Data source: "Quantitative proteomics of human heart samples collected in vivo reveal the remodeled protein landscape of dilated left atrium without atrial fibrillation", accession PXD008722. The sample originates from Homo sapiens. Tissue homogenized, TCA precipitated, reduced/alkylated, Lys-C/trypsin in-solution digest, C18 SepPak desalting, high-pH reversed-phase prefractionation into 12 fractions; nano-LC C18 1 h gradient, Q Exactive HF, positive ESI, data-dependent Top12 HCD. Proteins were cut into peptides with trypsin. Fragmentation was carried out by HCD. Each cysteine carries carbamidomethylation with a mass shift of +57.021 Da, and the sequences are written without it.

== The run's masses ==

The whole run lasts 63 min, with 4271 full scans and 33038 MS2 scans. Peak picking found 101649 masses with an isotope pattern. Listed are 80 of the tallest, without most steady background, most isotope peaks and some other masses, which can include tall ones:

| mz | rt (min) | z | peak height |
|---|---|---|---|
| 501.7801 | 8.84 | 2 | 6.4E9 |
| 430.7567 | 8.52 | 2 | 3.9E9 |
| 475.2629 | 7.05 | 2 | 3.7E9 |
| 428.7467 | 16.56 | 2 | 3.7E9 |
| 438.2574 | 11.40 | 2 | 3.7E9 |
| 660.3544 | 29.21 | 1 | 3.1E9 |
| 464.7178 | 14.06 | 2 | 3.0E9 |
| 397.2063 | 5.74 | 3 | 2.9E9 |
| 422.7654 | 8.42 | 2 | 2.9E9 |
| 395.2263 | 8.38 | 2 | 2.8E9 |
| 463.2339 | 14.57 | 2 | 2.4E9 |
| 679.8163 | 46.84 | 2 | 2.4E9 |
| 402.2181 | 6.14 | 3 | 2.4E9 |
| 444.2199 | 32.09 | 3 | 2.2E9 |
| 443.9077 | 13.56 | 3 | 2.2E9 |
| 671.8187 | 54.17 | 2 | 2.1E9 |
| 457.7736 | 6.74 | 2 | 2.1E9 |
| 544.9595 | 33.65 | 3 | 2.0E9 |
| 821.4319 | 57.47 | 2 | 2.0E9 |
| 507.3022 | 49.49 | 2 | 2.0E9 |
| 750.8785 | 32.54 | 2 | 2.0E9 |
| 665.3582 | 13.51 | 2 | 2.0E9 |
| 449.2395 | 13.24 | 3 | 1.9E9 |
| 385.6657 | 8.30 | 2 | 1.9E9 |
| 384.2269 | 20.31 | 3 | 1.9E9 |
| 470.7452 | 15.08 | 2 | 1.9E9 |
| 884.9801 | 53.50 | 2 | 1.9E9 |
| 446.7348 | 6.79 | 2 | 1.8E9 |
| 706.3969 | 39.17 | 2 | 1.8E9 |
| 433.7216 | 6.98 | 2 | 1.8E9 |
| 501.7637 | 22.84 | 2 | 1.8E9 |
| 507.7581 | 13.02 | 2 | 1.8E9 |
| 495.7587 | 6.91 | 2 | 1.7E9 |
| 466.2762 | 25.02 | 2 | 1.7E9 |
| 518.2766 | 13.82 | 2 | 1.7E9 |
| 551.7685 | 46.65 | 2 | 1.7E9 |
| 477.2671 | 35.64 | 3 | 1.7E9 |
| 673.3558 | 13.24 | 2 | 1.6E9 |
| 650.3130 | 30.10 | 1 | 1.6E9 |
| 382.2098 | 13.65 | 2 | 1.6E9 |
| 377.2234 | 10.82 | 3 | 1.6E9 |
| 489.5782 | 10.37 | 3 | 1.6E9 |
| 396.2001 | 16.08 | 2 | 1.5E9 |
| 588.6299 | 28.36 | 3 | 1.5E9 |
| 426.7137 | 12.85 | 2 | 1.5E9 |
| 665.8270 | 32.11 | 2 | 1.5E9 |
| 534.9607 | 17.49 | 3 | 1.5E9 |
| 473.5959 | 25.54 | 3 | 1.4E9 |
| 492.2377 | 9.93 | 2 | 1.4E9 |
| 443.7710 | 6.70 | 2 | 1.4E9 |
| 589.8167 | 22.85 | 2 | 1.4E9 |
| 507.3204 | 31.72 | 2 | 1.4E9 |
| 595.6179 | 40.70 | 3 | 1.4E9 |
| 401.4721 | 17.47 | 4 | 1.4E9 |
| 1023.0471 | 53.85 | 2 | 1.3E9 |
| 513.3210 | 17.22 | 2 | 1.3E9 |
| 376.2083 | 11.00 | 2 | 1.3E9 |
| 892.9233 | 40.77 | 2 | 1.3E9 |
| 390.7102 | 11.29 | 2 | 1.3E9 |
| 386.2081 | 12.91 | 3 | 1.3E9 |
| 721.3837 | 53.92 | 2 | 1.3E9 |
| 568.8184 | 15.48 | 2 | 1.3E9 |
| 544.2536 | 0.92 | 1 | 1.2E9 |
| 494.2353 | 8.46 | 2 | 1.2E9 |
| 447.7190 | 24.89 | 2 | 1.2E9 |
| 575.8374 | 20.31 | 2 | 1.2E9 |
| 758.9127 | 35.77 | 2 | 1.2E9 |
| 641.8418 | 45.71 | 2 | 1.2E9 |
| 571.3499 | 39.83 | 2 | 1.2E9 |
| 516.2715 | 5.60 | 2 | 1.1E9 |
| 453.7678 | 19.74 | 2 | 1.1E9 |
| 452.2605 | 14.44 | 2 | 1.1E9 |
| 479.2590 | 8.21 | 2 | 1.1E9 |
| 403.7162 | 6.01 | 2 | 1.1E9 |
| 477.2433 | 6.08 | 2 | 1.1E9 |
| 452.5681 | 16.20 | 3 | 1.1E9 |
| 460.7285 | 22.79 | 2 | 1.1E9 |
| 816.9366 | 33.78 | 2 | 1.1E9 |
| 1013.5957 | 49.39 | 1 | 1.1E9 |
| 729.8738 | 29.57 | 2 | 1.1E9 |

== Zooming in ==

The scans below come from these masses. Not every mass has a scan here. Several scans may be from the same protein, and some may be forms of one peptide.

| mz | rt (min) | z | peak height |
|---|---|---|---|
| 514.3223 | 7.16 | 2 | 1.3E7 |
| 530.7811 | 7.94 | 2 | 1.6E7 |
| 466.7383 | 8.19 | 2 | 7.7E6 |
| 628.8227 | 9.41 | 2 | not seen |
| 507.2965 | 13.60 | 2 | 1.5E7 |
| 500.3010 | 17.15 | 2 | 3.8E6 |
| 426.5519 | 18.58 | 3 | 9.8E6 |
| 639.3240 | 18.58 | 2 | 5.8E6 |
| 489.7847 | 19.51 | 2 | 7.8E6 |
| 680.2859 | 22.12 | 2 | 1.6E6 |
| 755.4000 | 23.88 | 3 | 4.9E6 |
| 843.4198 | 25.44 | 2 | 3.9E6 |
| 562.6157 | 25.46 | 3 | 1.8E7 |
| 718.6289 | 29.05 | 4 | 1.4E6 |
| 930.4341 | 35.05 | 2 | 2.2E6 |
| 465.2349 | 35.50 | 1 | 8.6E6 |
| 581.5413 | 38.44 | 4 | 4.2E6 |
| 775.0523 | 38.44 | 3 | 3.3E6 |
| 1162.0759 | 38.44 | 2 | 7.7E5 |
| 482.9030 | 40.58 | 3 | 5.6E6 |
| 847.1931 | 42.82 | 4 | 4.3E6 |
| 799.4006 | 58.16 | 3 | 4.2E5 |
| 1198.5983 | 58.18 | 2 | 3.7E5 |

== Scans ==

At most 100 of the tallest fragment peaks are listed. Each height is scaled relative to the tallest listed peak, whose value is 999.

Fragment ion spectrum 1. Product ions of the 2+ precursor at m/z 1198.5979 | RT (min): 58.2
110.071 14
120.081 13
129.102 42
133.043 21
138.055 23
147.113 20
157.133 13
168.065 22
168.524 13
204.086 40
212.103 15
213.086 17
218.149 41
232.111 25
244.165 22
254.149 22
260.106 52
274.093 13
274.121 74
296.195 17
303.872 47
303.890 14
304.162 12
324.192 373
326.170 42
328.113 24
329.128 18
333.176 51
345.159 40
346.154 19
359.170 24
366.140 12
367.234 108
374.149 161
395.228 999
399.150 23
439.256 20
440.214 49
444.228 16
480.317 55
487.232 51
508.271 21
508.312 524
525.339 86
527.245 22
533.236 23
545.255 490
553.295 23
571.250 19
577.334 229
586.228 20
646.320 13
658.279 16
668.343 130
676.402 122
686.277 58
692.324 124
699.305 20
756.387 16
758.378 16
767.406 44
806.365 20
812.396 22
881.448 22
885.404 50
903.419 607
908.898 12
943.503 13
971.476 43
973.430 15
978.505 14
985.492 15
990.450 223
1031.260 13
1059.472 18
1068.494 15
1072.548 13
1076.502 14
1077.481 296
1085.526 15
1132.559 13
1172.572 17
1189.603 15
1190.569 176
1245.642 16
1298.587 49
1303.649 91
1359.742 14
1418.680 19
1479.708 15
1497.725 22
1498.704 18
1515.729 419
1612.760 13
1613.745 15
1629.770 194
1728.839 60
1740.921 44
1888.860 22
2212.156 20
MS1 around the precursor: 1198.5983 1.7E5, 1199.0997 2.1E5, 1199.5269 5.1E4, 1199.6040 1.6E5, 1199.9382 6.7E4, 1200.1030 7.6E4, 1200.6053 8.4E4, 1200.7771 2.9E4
Fragment annotation: 147.11: y1 +K, 218.15: y2 +A, 333.18: y3 +D, 545.26: y5 +PD, 692.32: y6 +F, 806.37: y7 +N, 903.42: y8 +P, 990.45: y9 +S, 1077.48: y10 +S, 1190.57: y11 +L, 1303.65: y12 +L, 1418.68: y13 +D, 1515.73: y14 +P, 1629.77: y15 +N, 1728.84: y16 +V, 1888.86: y17 +C, 324.19: b3 +(pyro)-QVL, 395.23: b4 +A, 508.31: b5 +L, 668.34: b6 +C, 767.41: b7 +V, 881.45: b8 +N, 978.51: b9 +P, 129.10: y1-18, 527.25: y5-18, 885.40: y8-18, 973.43: y9-17, 1059.47: y10-18, 1497.73: y14-18, 1498.70: y14-17, 1076.50: b10-17, 296.20: a3, 367.23: a4, 480.32: a5, 212.10: int NP, 213.09: int PD, 232.11: int CV-28, 260.11: int CV, 274.12: int LC, 326.17: int PDL, 328.11: int PDD, 345.16: int ALC, 359.17: int PNF, 374.15: int CVN, 399.15: int PDDA, 439.26: int PDLL, 440.21: int NPDL, 444.23: int ALCV, 487.23: int LCVN, 571.25: int PNFPD, 686.28: int PNFPDD, 120.08: imm F, 133.04: imm C(cam)
Best candidate: (pyro)-QVLALCVNPDLLSSPNFPDDAK, almost certain, 99%
From: Alanine aminotransferase 1 (GPT, P24298)

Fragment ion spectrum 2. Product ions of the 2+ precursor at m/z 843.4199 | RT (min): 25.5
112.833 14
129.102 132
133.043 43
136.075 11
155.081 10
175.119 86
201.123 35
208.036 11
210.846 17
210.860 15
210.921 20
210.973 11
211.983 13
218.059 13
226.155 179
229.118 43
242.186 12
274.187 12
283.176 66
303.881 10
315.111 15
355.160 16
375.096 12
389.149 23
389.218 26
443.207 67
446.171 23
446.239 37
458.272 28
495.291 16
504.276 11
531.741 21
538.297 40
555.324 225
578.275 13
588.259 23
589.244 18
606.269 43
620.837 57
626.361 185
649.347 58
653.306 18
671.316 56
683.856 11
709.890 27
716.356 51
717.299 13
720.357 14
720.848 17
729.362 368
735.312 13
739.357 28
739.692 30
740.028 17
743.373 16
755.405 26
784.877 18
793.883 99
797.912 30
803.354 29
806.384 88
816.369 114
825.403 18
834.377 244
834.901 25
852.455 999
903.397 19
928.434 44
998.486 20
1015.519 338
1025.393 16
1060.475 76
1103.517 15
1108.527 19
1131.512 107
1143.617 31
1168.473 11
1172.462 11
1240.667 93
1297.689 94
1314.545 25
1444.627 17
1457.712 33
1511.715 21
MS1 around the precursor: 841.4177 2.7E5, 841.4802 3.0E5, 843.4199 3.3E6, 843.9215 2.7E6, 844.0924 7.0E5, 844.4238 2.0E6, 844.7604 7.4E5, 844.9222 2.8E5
Fragment annotation: 175.12: y1 +R, 274.19: y2 +V, 458.27: y4 +PS, 555.32: y5 +P, 626.36: y6 +A, 755.41: y7 +E, 852.46: y8 +P, 1015.52: y9 +Y, 1143.62: y10 +K, 1240.67: y11 +P, 620.84: y11^2, 1297.69: y12 +G, 649.35: y12^2, 1457.71: y13 +C, 729.36: y13^2, 793.88: y14^2 +E, 229.12: b2 +VE, 389.15: b3 +C, 446.17: b4 +G, 671.32: b6 +PK, 834.38: b7 +Y, 1060.48: b9 +PE, 1131.51: b10 +A, 1511.72: b14, 538.30: y5-17, 998.49: y9-17, 720.36: y13-18^2, 720.85: y13-17^2, 784.88: y14-18^2, 653.31: b6-18, 816.37: b7-18, 606.27: b11-17^2, 201.12: a2, 806.38: a7, 1103.52: a10, 834.90: parent-17^2, 155.08: int GP, 218.06: int CG, 226.16: int PK, 283.18: int GPK, 315.11: int CGP, 389.22: int PKY, 443.21: int CGPK, 446.24: int GPKY, 133.04: imm C(cam), 136.08: imm Y
Best candidate: VECGPKYPEAPPSVR, almost certain, 99%
From: Ubiquitin-conjugating enzyme E2 variant 2 (UBE2V2, Q15819)

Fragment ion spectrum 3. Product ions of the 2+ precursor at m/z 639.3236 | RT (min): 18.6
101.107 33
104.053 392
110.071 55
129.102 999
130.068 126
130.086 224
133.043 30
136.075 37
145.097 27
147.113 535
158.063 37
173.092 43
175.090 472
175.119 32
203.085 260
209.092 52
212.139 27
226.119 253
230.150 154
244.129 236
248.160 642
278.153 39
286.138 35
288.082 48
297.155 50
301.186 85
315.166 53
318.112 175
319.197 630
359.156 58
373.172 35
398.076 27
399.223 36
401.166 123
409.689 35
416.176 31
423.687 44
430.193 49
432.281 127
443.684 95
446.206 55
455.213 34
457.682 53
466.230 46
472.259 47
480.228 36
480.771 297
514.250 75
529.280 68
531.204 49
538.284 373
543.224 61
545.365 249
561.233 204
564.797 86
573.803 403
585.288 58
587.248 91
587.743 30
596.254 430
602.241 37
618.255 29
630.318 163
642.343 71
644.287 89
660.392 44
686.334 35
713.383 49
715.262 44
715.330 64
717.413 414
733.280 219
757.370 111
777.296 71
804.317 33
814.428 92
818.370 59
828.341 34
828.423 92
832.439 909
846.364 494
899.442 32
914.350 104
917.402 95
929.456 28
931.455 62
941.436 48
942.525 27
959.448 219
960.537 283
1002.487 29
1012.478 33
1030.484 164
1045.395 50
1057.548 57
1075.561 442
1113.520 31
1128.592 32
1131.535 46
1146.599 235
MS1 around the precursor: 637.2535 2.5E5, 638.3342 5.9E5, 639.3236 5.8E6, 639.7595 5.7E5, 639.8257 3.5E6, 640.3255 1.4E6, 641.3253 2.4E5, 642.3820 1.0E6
Fragment annotation: 147.11: y1 +K, 248.16: y2 +T, 319.20: y3 +A, 432.28: y4 +I, 545.37: y5 +L, 660.39: y6 +D, 717.41: y7 +G, 832.44: y8 +D, 960.54: y9 +K, 480.77: y9^2, 1075.56: y10 +D, 538.28: y10^2, 1146.60: y11 +A, 573.80: y11^2, 203.09: b2 +MA, 318.11: b3 +D, 446.21: b4 +K, 561.23: b5 +D, 618.26: b6 +G, 733.28: b7 +D, 846.36: b8 +L, 423.69: b8^2, 959.45: b9 +I, 480.23: b9^2, 1030.48: b10 +A, 1131.54: b11 +T, 129.10: y1-18, 130.09: y1-17, 230.15: y2-18, 301.19: y3-18, 814.43: y8-18, 942.53: y9-18, 472.26: y9-17^2, 1057.55: y10-18, 529.28: y10-18^2, 1128.59: y11-18, 564.80: y11-18^2, 543.22: b5-18, 941.44: b9-18, 1012.48: b10-18, 1113.52: b11-18, 175.09: a2, 818.37: a8, 931.46: a9, 1002.49: a10, 630.32: parent-18^2, 145.10: int AT-28, 173.09: int AT, 244.13: int DK, 286.14: int GDL, 288.08: int DGD, 315.17: int ADK, 359.16: int DKD, 399.22: int GDLI, 401.17: int DGDL, 416.18: int DKDG, 430.19: int ADKD, 101.11: imm K, 104.05: imm M
Best candidate: MADKDGDLIATK, almost certain, 99%
From: Calumenin (CALU, O43852)

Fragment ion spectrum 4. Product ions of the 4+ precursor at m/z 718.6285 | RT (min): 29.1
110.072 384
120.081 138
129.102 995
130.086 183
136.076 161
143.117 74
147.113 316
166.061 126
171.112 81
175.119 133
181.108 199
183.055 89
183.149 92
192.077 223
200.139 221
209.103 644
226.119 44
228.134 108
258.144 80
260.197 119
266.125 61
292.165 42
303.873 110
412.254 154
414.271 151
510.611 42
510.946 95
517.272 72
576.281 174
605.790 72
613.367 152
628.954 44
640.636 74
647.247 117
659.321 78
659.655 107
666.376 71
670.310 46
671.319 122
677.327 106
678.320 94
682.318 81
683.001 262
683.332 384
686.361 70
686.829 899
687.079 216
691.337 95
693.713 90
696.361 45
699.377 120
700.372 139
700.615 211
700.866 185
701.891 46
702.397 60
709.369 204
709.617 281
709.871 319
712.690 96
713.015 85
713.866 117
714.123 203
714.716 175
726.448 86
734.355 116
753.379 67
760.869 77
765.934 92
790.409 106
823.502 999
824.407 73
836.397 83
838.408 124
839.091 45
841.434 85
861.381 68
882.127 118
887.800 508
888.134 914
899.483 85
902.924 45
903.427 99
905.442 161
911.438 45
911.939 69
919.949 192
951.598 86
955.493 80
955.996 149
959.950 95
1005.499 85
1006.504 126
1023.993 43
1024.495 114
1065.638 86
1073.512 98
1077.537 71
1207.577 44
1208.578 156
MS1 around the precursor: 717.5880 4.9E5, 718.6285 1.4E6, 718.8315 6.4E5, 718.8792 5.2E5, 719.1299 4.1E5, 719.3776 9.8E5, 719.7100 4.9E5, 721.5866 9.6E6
Fragment annotation: 147.11: y1 +K, 260.20: y2 +L, 414.27: y4 +GP, 613.37: y6 +AQ, 726.45: y7 +L, 823.50: y8 +P, 412.25: y8^2, 951.60: y9 +K, 1065.64: y10 +N, 666.38: y12^2 +HE, 701.89: y13^2 +A, 765.93: y14^2 +K, 887.80: y23^3, 209.10: b2 +AH, 266.13: b3 +G, 1073.51: b9, 605.79: b10^2 +H, 670.31: b11^2 +E, 734.36: b12^2 +K, 838.41: b14^2 +AH, 902.92: b15^2 +E, 959.95: b16^2 +N, 1023.99: b17^2 +K, 683.00: b17^3, 129.10: y1-18, 130.09: y1-17, 760.87: b13-18^2, 181.11: a2, 713.87: parent-17^4, 110.07: imm H, 120.08: imm F, 683.33: b17^3 13C, 702.40: y13^2 13C, 714.12: parent-17^4 13C, 888.13: y23^3 13C, 903.43: b15^2 13C, 1024.50: b17^2 13C
Best candidate: AHGLDRFFEHEKAHENKPLAQGPLK via the M+2 peak, almost certain, 99%
From: Cytosolic 5'-nucleotidase 1A (NT5C1A, Q9BXI3)

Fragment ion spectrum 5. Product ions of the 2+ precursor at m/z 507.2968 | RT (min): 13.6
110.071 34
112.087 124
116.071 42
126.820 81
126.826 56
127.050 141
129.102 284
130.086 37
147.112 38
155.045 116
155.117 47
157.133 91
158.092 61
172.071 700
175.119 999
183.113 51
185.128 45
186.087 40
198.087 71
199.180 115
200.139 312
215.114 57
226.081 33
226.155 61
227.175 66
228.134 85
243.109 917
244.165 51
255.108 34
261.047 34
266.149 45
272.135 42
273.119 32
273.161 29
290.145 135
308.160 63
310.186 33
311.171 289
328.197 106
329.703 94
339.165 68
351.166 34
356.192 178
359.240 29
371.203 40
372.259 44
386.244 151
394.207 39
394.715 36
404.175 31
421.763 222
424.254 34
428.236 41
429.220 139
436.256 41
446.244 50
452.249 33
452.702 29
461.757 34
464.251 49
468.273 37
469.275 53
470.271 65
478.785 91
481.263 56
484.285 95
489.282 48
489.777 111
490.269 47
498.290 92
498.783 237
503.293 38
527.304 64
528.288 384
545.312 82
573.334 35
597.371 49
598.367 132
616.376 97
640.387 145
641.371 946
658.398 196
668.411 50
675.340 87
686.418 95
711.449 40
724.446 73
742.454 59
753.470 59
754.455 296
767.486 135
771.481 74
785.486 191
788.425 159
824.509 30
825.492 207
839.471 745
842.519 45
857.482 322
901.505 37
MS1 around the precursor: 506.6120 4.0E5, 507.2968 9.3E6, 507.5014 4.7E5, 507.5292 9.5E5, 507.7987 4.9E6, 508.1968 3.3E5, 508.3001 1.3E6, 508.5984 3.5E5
Fragment annotation: 175.12: y1 +R, 290.15: y2 +D, 446.24: y3 +R, 545.31: y4 +V, 273.16: y4^2, 658.40: y5 +L, 329.70: y5^2, 771.48: y6 +I, 386.24: y6^2, 842.52: y7 +A, 421.76: y7^2, 478.79: y8^2 +N, 172.07: b2 +GN, 243.11: b3 +A, 356.19: b4 +I, 469.28: b5 +L, 724.45: b7 +VR, 839.47: b8 +D, 158.09: y1-17, 272.14: y2-18, 273.12: y2-17, 428.24: y3-18, 429.22: y3-17, 527.30: y4-18, 528.29: y4-17, 640.39: y5-18, 641.37: y5-17, 753.47: y6-18, 754.46: y6-17, 824.51: y7-18, 825.49: y7-17, 470.27: y8-17^2, 155.05: b2-17, 226.08: b3-17, 339.17: b4-17, 452.25: b5-17, 215.11: a3, 328.20: a4, 498.29: parent-18^2, 498.78: parent-17^2, 157.13: int AI-28, 185.13: int AI, 186.09: int NA, 199.18: int IL-28, 227.18: int IL, 371.20: int VRD, 484.29: int LVRD, 112.09: imm R-17
Best candidate: GNAILVRDR, almost certain, 99%
From: Peptidyl-glycine alpha-amidating monooxygenase (PAM, P19021)

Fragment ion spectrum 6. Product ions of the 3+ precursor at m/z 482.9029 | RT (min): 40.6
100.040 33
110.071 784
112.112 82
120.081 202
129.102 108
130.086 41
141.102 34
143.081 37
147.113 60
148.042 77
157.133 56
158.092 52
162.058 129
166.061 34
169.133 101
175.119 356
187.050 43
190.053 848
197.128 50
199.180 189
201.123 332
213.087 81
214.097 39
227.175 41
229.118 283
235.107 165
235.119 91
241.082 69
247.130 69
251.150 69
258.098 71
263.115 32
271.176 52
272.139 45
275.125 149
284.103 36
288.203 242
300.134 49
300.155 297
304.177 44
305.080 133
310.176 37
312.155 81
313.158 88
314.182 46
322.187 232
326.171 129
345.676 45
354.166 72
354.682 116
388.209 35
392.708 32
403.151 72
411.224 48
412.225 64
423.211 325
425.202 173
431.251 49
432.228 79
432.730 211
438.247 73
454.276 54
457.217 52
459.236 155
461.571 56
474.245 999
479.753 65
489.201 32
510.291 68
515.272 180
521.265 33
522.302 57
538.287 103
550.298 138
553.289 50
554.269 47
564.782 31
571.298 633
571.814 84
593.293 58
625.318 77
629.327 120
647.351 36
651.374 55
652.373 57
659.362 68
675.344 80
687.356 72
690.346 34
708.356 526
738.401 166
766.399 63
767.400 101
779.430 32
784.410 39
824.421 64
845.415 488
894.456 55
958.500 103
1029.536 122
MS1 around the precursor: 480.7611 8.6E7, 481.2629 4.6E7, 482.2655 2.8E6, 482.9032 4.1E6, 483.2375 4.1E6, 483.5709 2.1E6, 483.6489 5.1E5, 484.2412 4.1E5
Fragment annotation: 175.12: y1 +R, 708.36: y5, 354.68: y5^2, 411.22: y6^2 +I, 958.50: y7 +H, 479.75: y7^2, 894.46: b7, 521.27: b8^2 +F, 158.09: y1-17, 272.14: y2-18, 690.35: y5-18, 345.68: y5-18^2, 110.07: imm H, 120.08: imm F
Best candidate: DDTRHIRFDDR via the M+1 peak, about even, 40%
From: Ubiquitin carboxyl-terminal hydrolase 15 (USP15, Q9Y4E8), if the peptide is right

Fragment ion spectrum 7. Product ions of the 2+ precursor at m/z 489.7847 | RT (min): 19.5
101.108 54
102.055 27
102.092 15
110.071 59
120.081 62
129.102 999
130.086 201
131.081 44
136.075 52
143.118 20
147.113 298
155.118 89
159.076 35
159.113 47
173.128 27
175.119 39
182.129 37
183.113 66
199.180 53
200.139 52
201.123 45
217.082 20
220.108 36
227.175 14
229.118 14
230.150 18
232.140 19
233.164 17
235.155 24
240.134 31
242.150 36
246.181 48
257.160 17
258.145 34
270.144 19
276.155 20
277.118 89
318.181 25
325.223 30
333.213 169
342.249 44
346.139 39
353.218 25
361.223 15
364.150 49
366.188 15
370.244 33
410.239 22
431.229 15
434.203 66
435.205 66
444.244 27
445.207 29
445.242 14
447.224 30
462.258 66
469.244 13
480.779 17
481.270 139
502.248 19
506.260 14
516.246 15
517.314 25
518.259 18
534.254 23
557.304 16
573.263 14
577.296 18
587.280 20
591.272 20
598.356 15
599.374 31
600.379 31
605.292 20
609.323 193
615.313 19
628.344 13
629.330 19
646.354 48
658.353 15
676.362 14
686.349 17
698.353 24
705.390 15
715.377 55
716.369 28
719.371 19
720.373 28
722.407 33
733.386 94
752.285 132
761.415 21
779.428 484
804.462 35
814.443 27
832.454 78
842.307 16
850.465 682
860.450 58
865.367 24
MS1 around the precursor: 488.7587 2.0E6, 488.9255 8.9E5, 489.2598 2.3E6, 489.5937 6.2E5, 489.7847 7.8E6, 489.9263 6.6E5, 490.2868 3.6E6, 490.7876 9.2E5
Fragment annotation: 147.11: y1 +K, 246.18: y2 +V, 333.21: y3 +S, 462.26: y4 +Q(deam), 609.32: y5 +F, 722.41: y6 +I, 779.43: y7 +G, 850.47: y8 +A, 200.14: b2 +KA, 257.16: b3 +G, 370.24: b4 +I, 517.31: b5 +F, 646.35: b6 +Q(deam), 733.39: b7 +S, 832.45: b8 +V, 129.10: y1-18, 130.09: y1-17, 444.24: y4-18, 761.42: y7-18, 182.13: b2-18, 183.11: b2-17, 240.13: b3-17, 353.22: b4-17, 628.34: b6-18, 629.33: b6-17, 715.38: b7-18, 814.44: b8-18, 101.11: a1, 342.25: a4, 705.39: a7, 804.46: a8, 480.78: parent-18^2, 481.27: parent-17^2, 217.08: int Q(deam)S, 242.15: int AGI, 277.12: int FQ(deam), 318.18: int GIF, 346.14: int FQ(deam)S-18, 364.15: int FQ(deam)S, 447.22: int GIFQ(deam), 120.08: imm F
Best candidate: KAGIFQ(deam)SVK, almost certain, 99%
From: Cytochrome c oxidase subunit 6C (COX6C, P09669)

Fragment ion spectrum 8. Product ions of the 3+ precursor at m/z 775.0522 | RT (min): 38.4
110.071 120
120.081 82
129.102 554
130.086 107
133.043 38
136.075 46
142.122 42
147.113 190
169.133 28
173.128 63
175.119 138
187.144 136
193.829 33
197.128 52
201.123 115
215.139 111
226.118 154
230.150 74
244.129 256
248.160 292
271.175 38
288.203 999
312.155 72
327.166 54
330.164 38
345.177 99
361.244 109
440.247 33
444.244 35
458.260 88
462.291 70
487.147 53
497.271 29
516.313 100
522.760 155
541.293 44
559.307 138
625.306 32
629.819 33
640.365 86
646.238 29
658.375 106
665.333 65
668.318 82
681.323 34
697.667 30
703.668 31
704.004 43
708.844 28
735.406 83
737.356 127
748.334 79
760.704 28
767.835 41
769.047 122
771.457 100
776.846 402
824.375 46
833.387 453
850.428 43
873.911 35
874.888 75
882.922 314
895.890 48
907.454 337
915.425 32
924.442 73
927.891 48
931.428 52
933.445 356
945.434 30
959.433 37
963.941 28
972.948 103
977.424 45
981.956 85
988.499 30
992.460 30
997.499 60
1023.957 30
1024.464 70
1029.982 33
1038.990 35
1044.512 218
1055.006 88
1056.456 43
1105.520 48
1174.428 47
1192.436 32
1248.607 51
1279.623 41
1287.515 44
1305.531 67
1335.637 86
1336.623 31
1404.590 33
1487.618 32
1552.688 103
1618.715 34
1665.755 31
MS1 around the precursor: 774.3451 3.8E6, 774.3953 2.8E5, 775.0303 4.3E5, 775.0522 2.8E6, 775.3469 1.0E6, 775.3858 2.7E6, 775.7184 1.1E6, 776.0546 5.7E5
Fragment annotation: 147.11: y1 +K, 248.16: y2 +T, 361.24: y3 +L, 462.29: y4 +T, 735.41: y6 +CL, 850.43: y7 +D, 907.45: y8 +G, 1044.51: y9 +H, 522.76: y9^2, 1248.61: y11 +GF, 1335.64: y12 +S, 668.32: y12^2, 748.33: y13^2 +C, 1552.69: y14 +G, 776.85: y14^2, 1665.76: y15 +I, 833.39: y15^2, 882.92: y16^2 +V, 933.45: y17^2 +T, 997.50: y18^2 +K, 665.33: y18^3, 1055.01: y19^2 +D, 1105.52: y20^2 +T, 215.14: b2 +LT, 330.16: b3 +D, 458.26: b4 +K, 559.31: b5 +T, 658.38: b6 +V, 771.46: b7 +I, 988.50: b9 +GC, 1279.62: b12 +SGF, 708.84: b13^2 +H, 737.36: b14^2 +G, 874.89: b16^2 +DC, 931.43: b17^2 +L, 981.96: b18^2 +T, 129.10: y1-18, 130.09: y1-17, 230.15: y2-18, 767.84: y14-18^2, 824.38: y15-18^2, 873.91: y16-18^2, 924.44: y17-18^2, 197.13: b2-18, 312.16: b3-18, 440.25: b4-18, 541.29: b5-18, 640.37: b6-18, 972.95: b18-18^2, 1029.98: b19-17^2, 187.14: a2, 769.05: parent-18^3, 173.13: int TV-28, 201.12: int TV, 244.13: int DK, 327.17: int TDK-18, 345.18: int TDK, 444.24: int DKTV, 110.07: imm H, 120.08: imm F, 133.04: imm C(cam)
Best candidate: LTDKTVIGCSGFHGDCLTLTK, almost certain, 99%
From: Proteasome subunit beta type-1 (PSMB1, P20618)

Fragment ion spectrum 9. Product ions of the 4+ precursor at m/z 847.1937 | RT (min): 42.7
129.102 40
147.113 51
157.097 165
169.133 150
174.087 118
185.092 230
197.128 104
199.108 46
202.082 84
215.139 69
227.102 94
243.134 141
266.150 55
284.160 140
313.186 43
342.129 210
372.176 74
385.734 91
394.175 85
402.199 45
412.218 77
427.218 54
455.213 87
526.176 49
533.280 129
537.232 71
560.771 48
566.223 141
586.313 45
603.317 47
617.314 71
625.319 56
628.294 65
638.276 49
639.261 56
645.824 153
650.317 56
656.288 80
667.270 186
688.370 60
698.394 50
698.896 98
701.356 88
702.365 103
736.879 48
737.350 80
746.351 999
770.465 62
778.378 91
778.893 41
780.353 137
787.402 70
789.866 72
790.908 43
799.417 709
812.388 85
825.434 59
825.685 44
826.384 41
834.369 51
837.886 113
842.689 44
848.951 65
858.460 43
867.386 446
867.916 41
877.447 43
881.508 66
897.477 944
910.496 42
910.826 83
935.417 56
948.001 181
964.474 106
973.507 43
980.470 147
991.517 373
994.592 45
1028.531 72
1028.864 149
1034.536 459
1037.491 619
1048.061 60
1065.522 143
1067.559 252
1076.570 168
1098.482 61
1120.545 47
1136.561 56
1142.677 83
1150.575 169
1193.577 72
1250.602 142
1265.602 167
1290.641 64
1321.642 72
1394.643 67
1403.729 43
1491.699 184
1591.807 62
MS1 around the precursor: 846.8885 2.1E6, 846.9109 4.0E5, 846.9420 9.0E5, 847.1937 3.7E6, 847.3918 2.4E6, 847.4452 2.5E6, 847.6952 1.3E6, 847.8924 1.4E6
Fragment annotation: 770.47: y6, 385.73: y6^2, 586.31: y10^2, 701.36: y12^2 +TE, 799.42: y14^2 +PV, 533.28: y14^3, 848.95: y15^2 +V, 897.48: y16^2 +P, 948.00: y17^2 +T, 991.52: y18^2 +S, 1048.06: y19^2 +L, 1076.57: y20^2 +G, 858.46: y25^3, 910.50: y26^3 +R, 1034.54: y29^3 +QED, 1067.56: y30^3 +V, 185.09: b2 +SP, 284.16: b3 +V, 412.22: b4 +Q, 656.29: b6 +ED, 812.39: b7 +R, 1120.55: b11, 560.77: b11^2, 617.31: b12^2 +L, 1290.64: b13 +G, 645.82: b13^2, 1403.73: b14 +L, 702.37: b14^2, 1591.81: b16 +ST, 790.91: y14-17^2, 266.15: b3-18, 638.28: b6-18, 639.26: b6-17, 736.88: b15-18^2, 787.40: b16-18^2, 157.10: a2, 628.29: a6, 842.69: parent-17^4, 169.13: int PV-28, 197.13: int PV, 199.11: int TP, 427.22: int PVTE, 910.83: y26^3 13C
Best candidate: SPVQEDRPGPGLGLSTPVPVTEQGTDQIRTPR via the M+1 peak, almost certain, 99%
From: PGC-1 and ERR-induced regulator in muscle protein 1 (PERM1, Q5SV97)

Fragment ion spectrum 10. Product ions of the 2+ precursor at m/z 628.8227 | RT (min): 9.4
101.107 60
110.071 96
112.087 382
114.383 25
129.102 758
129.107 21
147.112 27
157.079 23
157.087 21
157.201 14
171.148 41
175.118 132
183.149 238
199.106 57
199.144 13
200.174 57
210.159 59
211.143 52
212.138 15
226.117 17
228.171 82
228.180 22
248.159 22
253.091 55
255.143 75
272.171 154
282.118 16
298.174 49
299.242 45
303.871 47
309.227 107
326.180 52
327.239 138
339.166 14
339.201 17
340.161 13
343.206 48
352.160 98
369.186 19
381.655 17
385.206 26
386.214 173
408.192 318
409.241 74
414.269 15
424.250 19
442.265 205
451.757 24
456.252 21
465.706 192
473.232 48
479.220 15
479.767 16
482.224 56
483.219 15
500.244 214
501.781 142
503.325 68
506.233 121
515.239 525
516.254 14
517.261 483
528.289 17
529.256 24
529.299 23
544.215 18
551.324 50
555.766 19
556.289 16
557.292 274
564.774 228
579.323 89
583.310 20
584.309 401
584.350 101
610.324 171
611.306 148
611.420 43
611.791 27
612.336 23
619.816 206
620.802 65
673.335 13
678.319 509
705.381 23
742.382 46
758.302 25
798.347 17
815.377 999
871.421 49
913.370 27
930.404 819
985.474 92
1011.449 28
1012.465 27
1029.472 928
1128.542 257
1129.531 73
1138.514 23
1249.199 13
Fragment annotation: 175.12: y1 +R, 272.17: y2 +P, 386.21: y3 +N, 678.32: y5 +YE, 815.38: y6 +H, 408.19: y6^2, 930.40: y7 +D, 465.71: y7^2, 1029.47: y8 +V, 515.24: y8^2, 1128.54: y9 +V, 564.77: y9^2, 228.17: b2 +KV, 327.24: b3 +V, 442.27: b4 +D, 579.32: b5 +H, 742.38: b6 +Y, 871.42: b7 +E, 985.47: b8 +N, 255.14: y2-17, 369.19: y3-17, 798.35: y6-17, 913.37: y7-17, 506.23: y8-18^2, 555.77: y9-18^2, 210.16: b2-18, 211.14: b2-17, 309.23: b3-18, 424.25: b4-18, 101.11: a1, 200.17: a2, 299.24: a3, 414.27: a4, 619.82: parent-18^2, 171.15: int VV-28, 199.14: int VV, 253.09: int DH, 352.16: int VDH, 544.22: int HYEN, 110.07: imm H, 112.09: imm R-17
Best candidate: KVVDHYENPR, almost certain, 99%
From: Iron-sulfur cluster assembly enzyme ISCU (ISCU, Q9H1K1)

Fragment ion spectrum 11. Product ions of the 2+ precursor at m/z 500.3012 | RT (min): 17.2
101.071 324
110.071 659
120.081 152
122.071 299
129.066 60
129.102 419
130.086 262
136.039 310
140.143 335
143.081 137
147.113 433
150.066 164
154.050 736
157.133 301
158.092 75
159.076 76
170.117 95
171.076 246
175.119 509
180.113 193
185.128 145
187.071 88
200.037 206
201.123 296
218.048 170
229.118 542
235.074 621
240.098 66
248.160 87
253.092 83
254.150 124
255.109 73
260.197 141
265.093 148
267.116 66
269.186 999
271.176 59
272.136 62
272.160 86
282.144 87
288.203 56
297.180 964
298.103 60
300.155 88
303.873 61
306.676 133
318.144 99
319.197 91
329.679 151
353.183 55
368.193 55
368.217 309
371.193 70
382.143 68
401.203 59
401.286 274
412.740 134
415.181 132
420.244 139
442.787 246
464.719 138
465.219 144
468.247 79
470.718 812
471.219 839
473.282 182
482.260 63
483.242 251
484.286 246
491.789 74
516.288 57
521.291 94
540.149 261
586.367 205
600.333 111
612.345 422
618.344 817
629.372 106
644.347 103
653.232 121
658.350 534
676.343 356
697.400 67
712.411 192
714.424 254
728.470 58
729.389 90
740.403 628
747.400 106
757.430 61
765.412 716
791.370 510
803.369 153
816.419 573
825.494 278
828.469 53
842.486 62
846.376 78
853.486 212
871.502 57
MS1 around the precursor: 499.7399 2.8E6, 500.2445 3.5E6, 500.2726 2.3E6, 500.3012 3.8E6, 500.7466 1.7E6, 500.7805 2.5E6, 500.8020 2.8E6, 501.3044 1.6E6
Fragment annotation: 147.11: y1 +K, 260.20: y2 +L, 728.47: y6, 442.79: y7^2 +R, 272.14: b2 +DR, 484.29: b4 +LV, 612.35: b5 +Q, 306.68: b5^2, 740.40: b6 +Q, 853.49: b7 +L, 129.10: y1-18, 130.09: y1-17, 255.11: b2-17, 368.19: b3-17, 712.41: a6, 825.49: a7, 491.79: parent-17^2, 101.07: imm Q
Best candidate: DRLVQQLK, highly likely, 90%
From: ELKS/Rab6-interacting/CAST family member 1 (ERC1, Q8IUD2)

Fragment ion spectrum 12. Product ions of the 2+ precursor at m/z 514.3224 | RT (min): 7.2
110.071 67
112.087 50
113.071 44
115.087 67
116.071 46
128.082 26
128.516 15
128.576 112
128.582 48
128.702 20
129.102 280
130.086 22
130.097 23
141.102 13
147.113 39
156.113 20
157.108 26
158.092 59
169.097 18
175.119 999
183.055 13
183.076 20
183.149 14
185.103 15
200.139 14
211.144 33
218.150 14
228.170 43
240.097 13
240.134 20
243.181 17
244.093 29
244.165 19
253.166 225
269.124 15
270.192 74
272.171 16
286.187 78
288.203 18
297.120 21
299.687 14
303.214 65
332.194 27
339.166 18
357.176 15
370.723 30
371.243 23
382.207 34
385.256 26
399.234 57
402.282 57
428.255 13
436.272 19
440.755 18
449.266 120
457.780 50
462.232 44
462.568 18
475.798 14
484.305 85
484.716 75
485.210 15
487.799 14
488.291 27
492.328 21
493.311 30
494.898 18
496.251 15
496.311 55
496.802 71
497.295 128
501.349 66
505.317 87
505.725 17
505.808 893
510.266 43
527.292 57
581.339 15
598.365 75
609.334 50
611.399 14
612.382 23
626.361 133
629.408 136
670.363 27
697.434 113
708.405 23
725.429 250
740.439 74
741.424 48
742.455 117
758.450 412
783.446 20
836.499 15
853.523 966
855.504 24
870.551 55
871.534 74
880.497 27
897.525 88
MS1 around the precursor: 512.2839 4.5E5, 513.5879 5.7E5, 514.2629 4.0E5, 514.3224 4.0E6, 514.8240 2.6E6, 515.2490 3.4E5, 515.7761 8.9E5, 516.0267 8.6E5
Fragment annotation: 175.12: y1 +R, 303.21: y2 +K, 402.28: y3 +V, 501.35: y4 +V, 629.41: y5 +Q, 758.45: y6 +E, 457.78: y7^2 +R, 270.19: b2 +LR, 399.23: b3 +E, 527.29: b4 +Q, 626.36: b5 +V, 725.43: b6 +V, 853.52: b7 +K, 157.11: y1-18, 158.09: y1-17, 286.19: y2-17, 385.26: y3-17, 612.38: y5-17, 740.44: y6-18, 741.42: y6-17, 370.72: y6-18^2, 897.53: y7-17, 449.27: y7-17^2, 253.17: b2-17, 382.21: b3-17, 510.27: b4-17, 609.33: b5-17, 708.41: b6-17, 836.50: b7-17, 371.24: a3, 598.37: a5, 697.43: a6, 505.32: parent-18^2, 505.81: parent-17^2, 228.17: int VK, 339.17: int EQV-18, 357.18: int EQV, 112.09: imm R-17
Best candidate: LREQVVKR, almost certain, 99%
From: Aldo-keto reductase family 1 member B1 (AKR1B1, P15121)

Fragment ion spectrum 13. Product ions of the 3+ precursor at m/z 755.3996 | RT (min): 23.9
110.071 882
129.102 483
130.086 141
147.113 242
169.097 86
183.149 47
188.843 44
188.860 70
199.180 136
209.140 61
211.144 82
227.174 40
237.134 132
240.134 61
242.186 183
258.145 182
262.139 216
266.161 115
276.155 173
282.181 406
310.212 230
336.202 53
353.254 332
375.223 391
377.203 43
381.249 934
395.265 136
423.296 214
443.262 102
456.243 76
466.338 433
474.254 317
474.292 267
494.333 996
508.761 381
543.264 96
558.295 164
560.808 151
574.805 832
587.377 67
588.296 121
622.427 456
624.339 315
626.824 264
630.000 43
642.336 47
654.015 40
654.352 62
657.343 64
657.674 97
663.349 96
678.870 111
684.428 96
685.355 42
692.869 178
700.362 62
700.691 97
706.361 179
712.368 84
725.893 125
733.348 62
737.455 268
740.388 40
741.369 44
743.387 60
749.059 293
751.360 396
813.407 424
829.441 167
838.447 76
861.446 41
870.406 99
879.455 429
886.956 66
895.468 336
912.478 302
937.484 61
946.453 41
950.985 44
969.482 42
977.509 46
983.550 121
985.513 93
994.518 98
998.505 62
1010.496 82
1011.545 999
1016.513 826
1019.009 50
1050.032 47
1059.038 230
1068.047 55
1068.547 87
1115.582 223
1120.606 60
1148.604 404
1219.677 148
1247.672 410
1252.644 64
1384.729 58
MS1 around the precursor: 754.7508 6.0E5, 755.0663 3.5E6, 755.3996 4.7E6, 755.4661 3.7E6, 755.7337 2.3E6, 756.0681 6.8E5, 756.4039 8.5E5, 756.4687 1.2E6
Fragment annotation: 147.11: y1 +K, 276.16: y2 +E, 377.20: y3 +T, 474.25: y4 +P, 588.30: y5 +N, 751.36: y6 +Y, 879.46: y7 +K, 1016.51: y8 +H, 508.76: y8^2, 1115.58: y9 +V, 558.30: y9^2, 1252.64: y10 +H, 626.82: y10^2, 725.89: y12^2 +VV, 1019.01: y17^2, 227.17: b2 +LL, 813.41: b7, 912.48: b8 +V, 1011.55: b9 +V, 1148.60: b10 +H, 574.81: b10^2, 1247.67: b11 +V, 624.34: b11^2, 1384.73: b12 +H, 692.87: b12^2, 838.45: b14^2 +KY, 895.47: b15^2 +N, 994.52: b17^2 +PT, 1059.04: b18^2 +E, 129.10: y1-18, 130.09: y1-17, 258.15: y2-18, 456.24: y4-18, 733.35: y6-18, 861.45: y7-18, 998.51: y8-18, 1010.50: y17-17^2, 829.44: b14-18^2, 886.96: b15-17^2, 985.51: b17-18^2, 1050.03: b18-18^2, 199.18: a2, 983.55: a9, 1120.61: a10, 1219.68: a11, 749.06: parent-18^3, 209.14: int VH-28, 237.13: int VH, 266.16: int HK, 336.20: int VVH, 543.26: int HKYN, 110.07: imm H
Best candidate: LLGEREDVVHVHKYNPTEK via the M+1 peak, almost certain, 99%
From: Peptidyl-glycine alpha-amidating monooxygenase (PAM, P19021)

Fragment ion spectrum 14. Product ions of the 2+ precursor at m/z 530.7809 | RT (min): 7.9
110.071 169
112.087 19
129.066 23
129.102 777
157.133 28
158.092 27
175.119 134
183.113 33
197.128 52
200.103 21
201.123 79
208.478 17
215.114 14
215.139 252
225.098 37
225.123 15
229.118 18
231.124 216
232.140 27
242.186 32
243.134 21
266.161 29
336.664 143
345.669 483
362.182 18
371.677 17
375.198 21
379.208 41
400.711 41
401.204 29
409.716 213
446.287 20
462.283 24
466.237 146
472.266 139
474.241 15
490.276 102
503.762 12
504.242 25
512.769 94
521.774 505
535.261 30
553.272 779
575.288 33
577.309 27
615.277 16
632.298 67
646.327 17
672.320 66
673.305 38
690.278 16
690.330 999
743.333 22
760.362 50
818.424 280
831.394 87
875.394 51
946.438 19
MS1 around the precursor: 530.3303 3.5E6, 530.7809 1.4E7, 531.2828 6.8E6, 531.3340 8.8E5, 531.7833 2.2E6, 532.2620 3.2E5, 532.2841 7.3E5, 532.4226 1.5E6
Fragment annotation: 175.12: y1 +R, 232.14: y2 +G, 379.21: y3 +F, 466.24: y4 +S, 553.27: y5 +S, 690.33: y6 +H, 345.67: y6^2, 818.42: y7 +K, 409.72: y7^2, 243.13: b2 +EI, 158.09: y1-17, 215.11: y2-17, 362.18: y3-17, 535.26: y5-18, 672.32: y6-18, 673.31: y6-17, 336.66: y6-18^2, 400.71: y7-18^2, 401.20: y7-17^2, 225.12: b2-18, 490.28: b4-18, 577.31: b5-18, 215.14: a2, 521.77: parent-18^2, 225.10: int HS, 242.19: int IK, 266.16: int KH, 110.07: imm H, 112.09: imm R-17
Best candidate: EIKHSSFGR, almost certain, 99%
From: Peptidyl-glycine alpha-amidating monooxygenase (PAM, P19021)
Probably mixed in: LADGGATNQGR/2 at m/z 530.26, with 474.24: y4, 575.29: y5, 646.33: y6, 875.39: y9, 946.44: y10

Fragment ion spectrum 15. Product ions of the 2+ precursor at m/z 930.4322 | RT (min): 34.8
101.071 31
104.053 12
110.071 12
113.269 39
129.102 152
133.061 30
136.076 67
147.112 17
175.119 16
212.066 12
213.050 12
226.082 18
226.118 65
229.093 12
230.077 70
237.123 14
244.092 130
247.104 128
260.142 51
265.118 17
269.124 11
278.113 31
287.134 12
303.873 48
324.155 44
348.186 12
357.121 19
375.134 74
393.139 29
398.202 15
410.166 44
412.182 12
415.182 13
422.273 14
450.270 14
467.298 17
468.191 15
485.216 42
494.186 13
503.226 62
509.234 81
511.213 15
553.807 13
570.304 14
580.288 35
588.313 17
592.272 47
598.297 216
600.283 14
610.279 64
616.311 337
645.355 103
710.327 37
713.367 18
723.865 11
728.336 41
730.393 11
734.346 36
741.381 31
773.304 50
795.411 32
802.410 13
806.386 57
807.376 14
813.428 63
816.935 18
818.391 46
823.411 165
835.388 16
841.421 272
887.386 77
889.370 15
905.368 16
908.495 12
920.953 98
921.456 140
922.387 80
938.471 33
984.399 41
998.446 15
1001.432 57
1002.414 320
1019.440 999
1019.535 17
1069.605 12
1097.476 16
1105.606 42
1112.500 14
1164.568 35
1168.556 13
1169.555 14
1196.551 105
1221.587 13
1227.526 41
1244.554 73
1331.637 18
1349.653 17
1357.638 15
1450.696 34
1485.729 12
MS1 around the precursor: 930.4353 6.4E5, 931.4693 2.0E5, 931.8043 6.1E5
Fragment annotation: 133.06: y1 +N, 247.10: y2 +N, 410.17: y3 +Y, 511.21: y4 +T, 922.39: y8, 1019.44: y9 +P, 1244.55: y11 +PQ, 1357.64: y12 +L, 1485.73: y13 +K, 244.09: b2 +EN, 375.13: b3 +M, 503.23: b4 +K, 616.31: b5 +L, 713.37: b6 +P, 841.42: b7 +Q, 938.47: b8 +P, 1164.57: b10 +PE, 1221.59: b11 +G, 1349.65: b12 +Q, 1450.70: b13 +T, 807.38: b14^2 +Y, 229.09: y2-18, 230.08: y2-17, 393.14: y3-17, 494.19: y4-17, 905.37: y8-17, 1001.43: y9-18, 1002.41: y9-17, 1227.53: y11-17, 226.08: b2-18, 357.12: b3-18, 485.22: b4-18, 598.30: b5-18, 823.41: b7-18, 921.46: b8-17, 1331.64: b12-18, 588.31: a5, 813.43: a7, 226.12: int PQ, 237.12: int TY-28, 260.14: int MK, 265.12: int TY, 269.12: int GQT-18, 278.11: int YN, 287.13: int GQT, 324.16: int PPE, 412.18: int PEGQ, 467.30: int KLPQ, 509.23: int PPEGQ, 610.28: int PPEGQT, 101.07: imm Q, 104.05: imm M, 136.08: imm Y
Best candidate: ENMKLPQPPEGQTYNN, almost certain, 99%
From: Ubiquitin-conjugating enzyme E2 variant 2 (UBE2V2, Q15819)

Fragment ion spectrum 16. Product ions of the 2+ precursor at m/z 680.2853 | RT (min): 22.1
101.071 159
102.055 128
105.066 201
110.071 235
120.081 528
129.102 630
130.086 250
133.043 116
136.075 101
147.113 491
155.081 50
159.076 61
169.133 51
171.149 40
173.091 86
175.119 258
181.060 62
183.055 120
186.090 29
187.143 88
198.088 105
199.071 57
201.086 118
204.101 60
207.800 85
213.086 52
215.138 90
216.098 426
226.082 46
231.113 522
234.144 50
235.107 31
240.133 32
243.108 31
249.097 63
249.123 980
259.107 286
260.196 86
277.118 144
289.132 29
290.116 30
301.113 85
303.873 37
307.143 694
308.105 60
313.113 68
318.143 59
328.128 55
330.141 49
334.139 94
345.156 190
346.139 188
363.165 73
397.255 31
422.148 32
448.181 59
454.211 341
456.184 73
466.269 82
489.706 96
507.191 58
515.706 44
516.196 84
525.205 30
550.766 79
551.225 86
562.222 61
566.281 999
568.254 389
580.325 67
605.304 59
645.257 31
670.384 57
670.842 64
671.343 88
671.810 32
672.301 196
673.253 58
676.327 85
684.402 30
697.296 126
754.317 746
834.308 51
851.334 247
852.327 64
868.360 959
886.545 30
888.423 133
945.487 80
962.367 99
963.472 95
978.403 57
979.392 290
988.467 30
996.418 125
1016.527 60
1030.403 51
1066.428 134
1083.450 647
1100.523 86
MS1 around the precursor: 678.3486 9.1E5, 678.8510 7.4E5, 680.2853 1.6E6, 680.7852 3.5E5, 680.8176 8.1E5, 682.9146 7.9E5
Fragment annotation: 147.11: y1 +K, 307.14: y2 +C, 454.21: y3 +F, 568.25: y4 +N, 697.30: y5 +E, 754.32: y6 +G, 868.36: y7 +N, 996.42: y8 +Q, 1083.45: y9 +S, 277.12: b2 +EF, 129.10: y1-18, 130.09: y1-17, 289.13: y2-18, 290.12: y2-17, 551.23: y4-17, 851.33: y7-17, 978.40: y8-18, 979.39: y8-17, 489.71: y8-18^2, 1066.43: y9-17, 259.11: b2-18, 346.14: b3-18, 645.26: b6-18, 102.06: a1, 249.12: a2, 198.09: int SQ-18, 216.10: int SQ, 235.11: int FS, 243.11: int QN, 301.11: int NGE, 308.11: int FC, 330.14: int SQN, 345.16: int FSQ-18, 363.17: int FSQ, 422.15: int NFC, 448.18: int GENF, 101.07: imm Q, 120.08: imm F, 133.04: imm C(cam)
Best candidate: EFSQNGENFCK, almost certain, 99%
From: Nostrin (NOSTRIN, Q8IVI9)

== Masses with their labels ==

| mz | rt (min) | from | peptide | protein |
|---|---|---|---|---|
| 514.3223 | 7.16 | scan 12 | LREQVVKR | AKR1B1 |
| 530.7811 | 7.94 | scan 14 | EIKHSSFGR | PAM |
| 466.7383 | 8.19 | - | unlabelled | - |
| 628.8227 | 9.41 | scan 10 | KVVDHYENPR | ISCU |
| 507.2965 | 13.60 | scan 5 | GNAILVRDR | PAM |
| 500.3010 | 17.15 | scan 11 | DRLVQQLK | ERC1 |
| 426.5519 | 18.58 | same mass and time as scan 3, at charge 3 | MADKDGDLIATK | CALU |
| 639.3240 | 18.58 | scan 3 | MADKDGDLIATK | CALU |
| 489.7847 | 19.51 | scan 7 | KAGIFQ(deam)SVK | COX6C |
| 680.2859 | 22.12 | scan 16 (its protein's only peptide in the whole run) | EFSQNGENFCK | NOSTRIN (rests on one peptide) |
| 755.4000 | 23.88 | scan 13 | LLGEREDVVHVHKYNPTEK via the M+1 peak | PAM |
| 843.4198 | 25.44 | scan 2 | VECGPKYPEAPPSVR | UBE2V2 |
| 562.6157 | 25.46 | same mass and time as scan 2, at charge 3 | VECGPKYPEAPPSVR | UBE2V2 |
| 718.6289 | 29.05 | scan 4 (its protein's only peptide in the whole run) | AHGLDRFFEHEKAHENKPLAQGPLK via the M+2 peak | NT5C1A (rests on one peptide) |
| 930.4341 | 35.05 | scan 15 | ENMKLPQPPEGQTYNN | UBE2V2 |
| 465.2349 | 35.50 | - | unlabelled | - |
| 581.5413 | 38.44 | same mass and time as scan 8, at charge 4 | LTDKTVIGCSGFHGDCLTLTK | PSMB1 |
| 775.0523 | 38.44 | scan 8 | LTDKTVIGCSGFHGDCLTLTK | PSMB1 |
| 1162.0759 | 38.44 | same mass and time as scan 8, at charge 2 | LTDKTVIGCSGFHGDCLTLTK | PSMB1 |
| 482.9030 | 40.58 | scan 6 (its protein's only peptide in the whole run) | DDTRHIRFDDR via the M+1 peak (only a guess) | USP15, if the peptide is right (rests on one peptide) |
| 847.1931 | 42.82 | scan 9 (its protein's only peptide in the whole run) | SPVQEDRPGPGLGLSTPVPVTEQGTDQIRTPR via the M+1 peak | PERM1 (rests on one peptide) |
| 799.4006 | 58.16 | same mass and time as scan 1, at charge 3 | (pyro)-QVLALCVNPDLLSSPNFPDDAK | GPT |
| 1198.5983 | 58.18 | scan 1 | (pyro)-QVLALCVNPDLLSSPNFPDDAK | GPT |

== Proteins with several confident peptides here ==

- Scans 2 and 15: 2 peptides of Ubiquitin-conjugating enzyme E2 variant 2 (UBE2V2, Q15819). These scans cover residues 67-81 and 130-145 of its 145 residues.
- Scans 5, 13 and 14: 3 peptides of Peptidyl-glycine alpha-amidating monooxygenase (PAM, P19021). These scans cover residues 397-415, 449-457 and 721-729 of its 973 residues.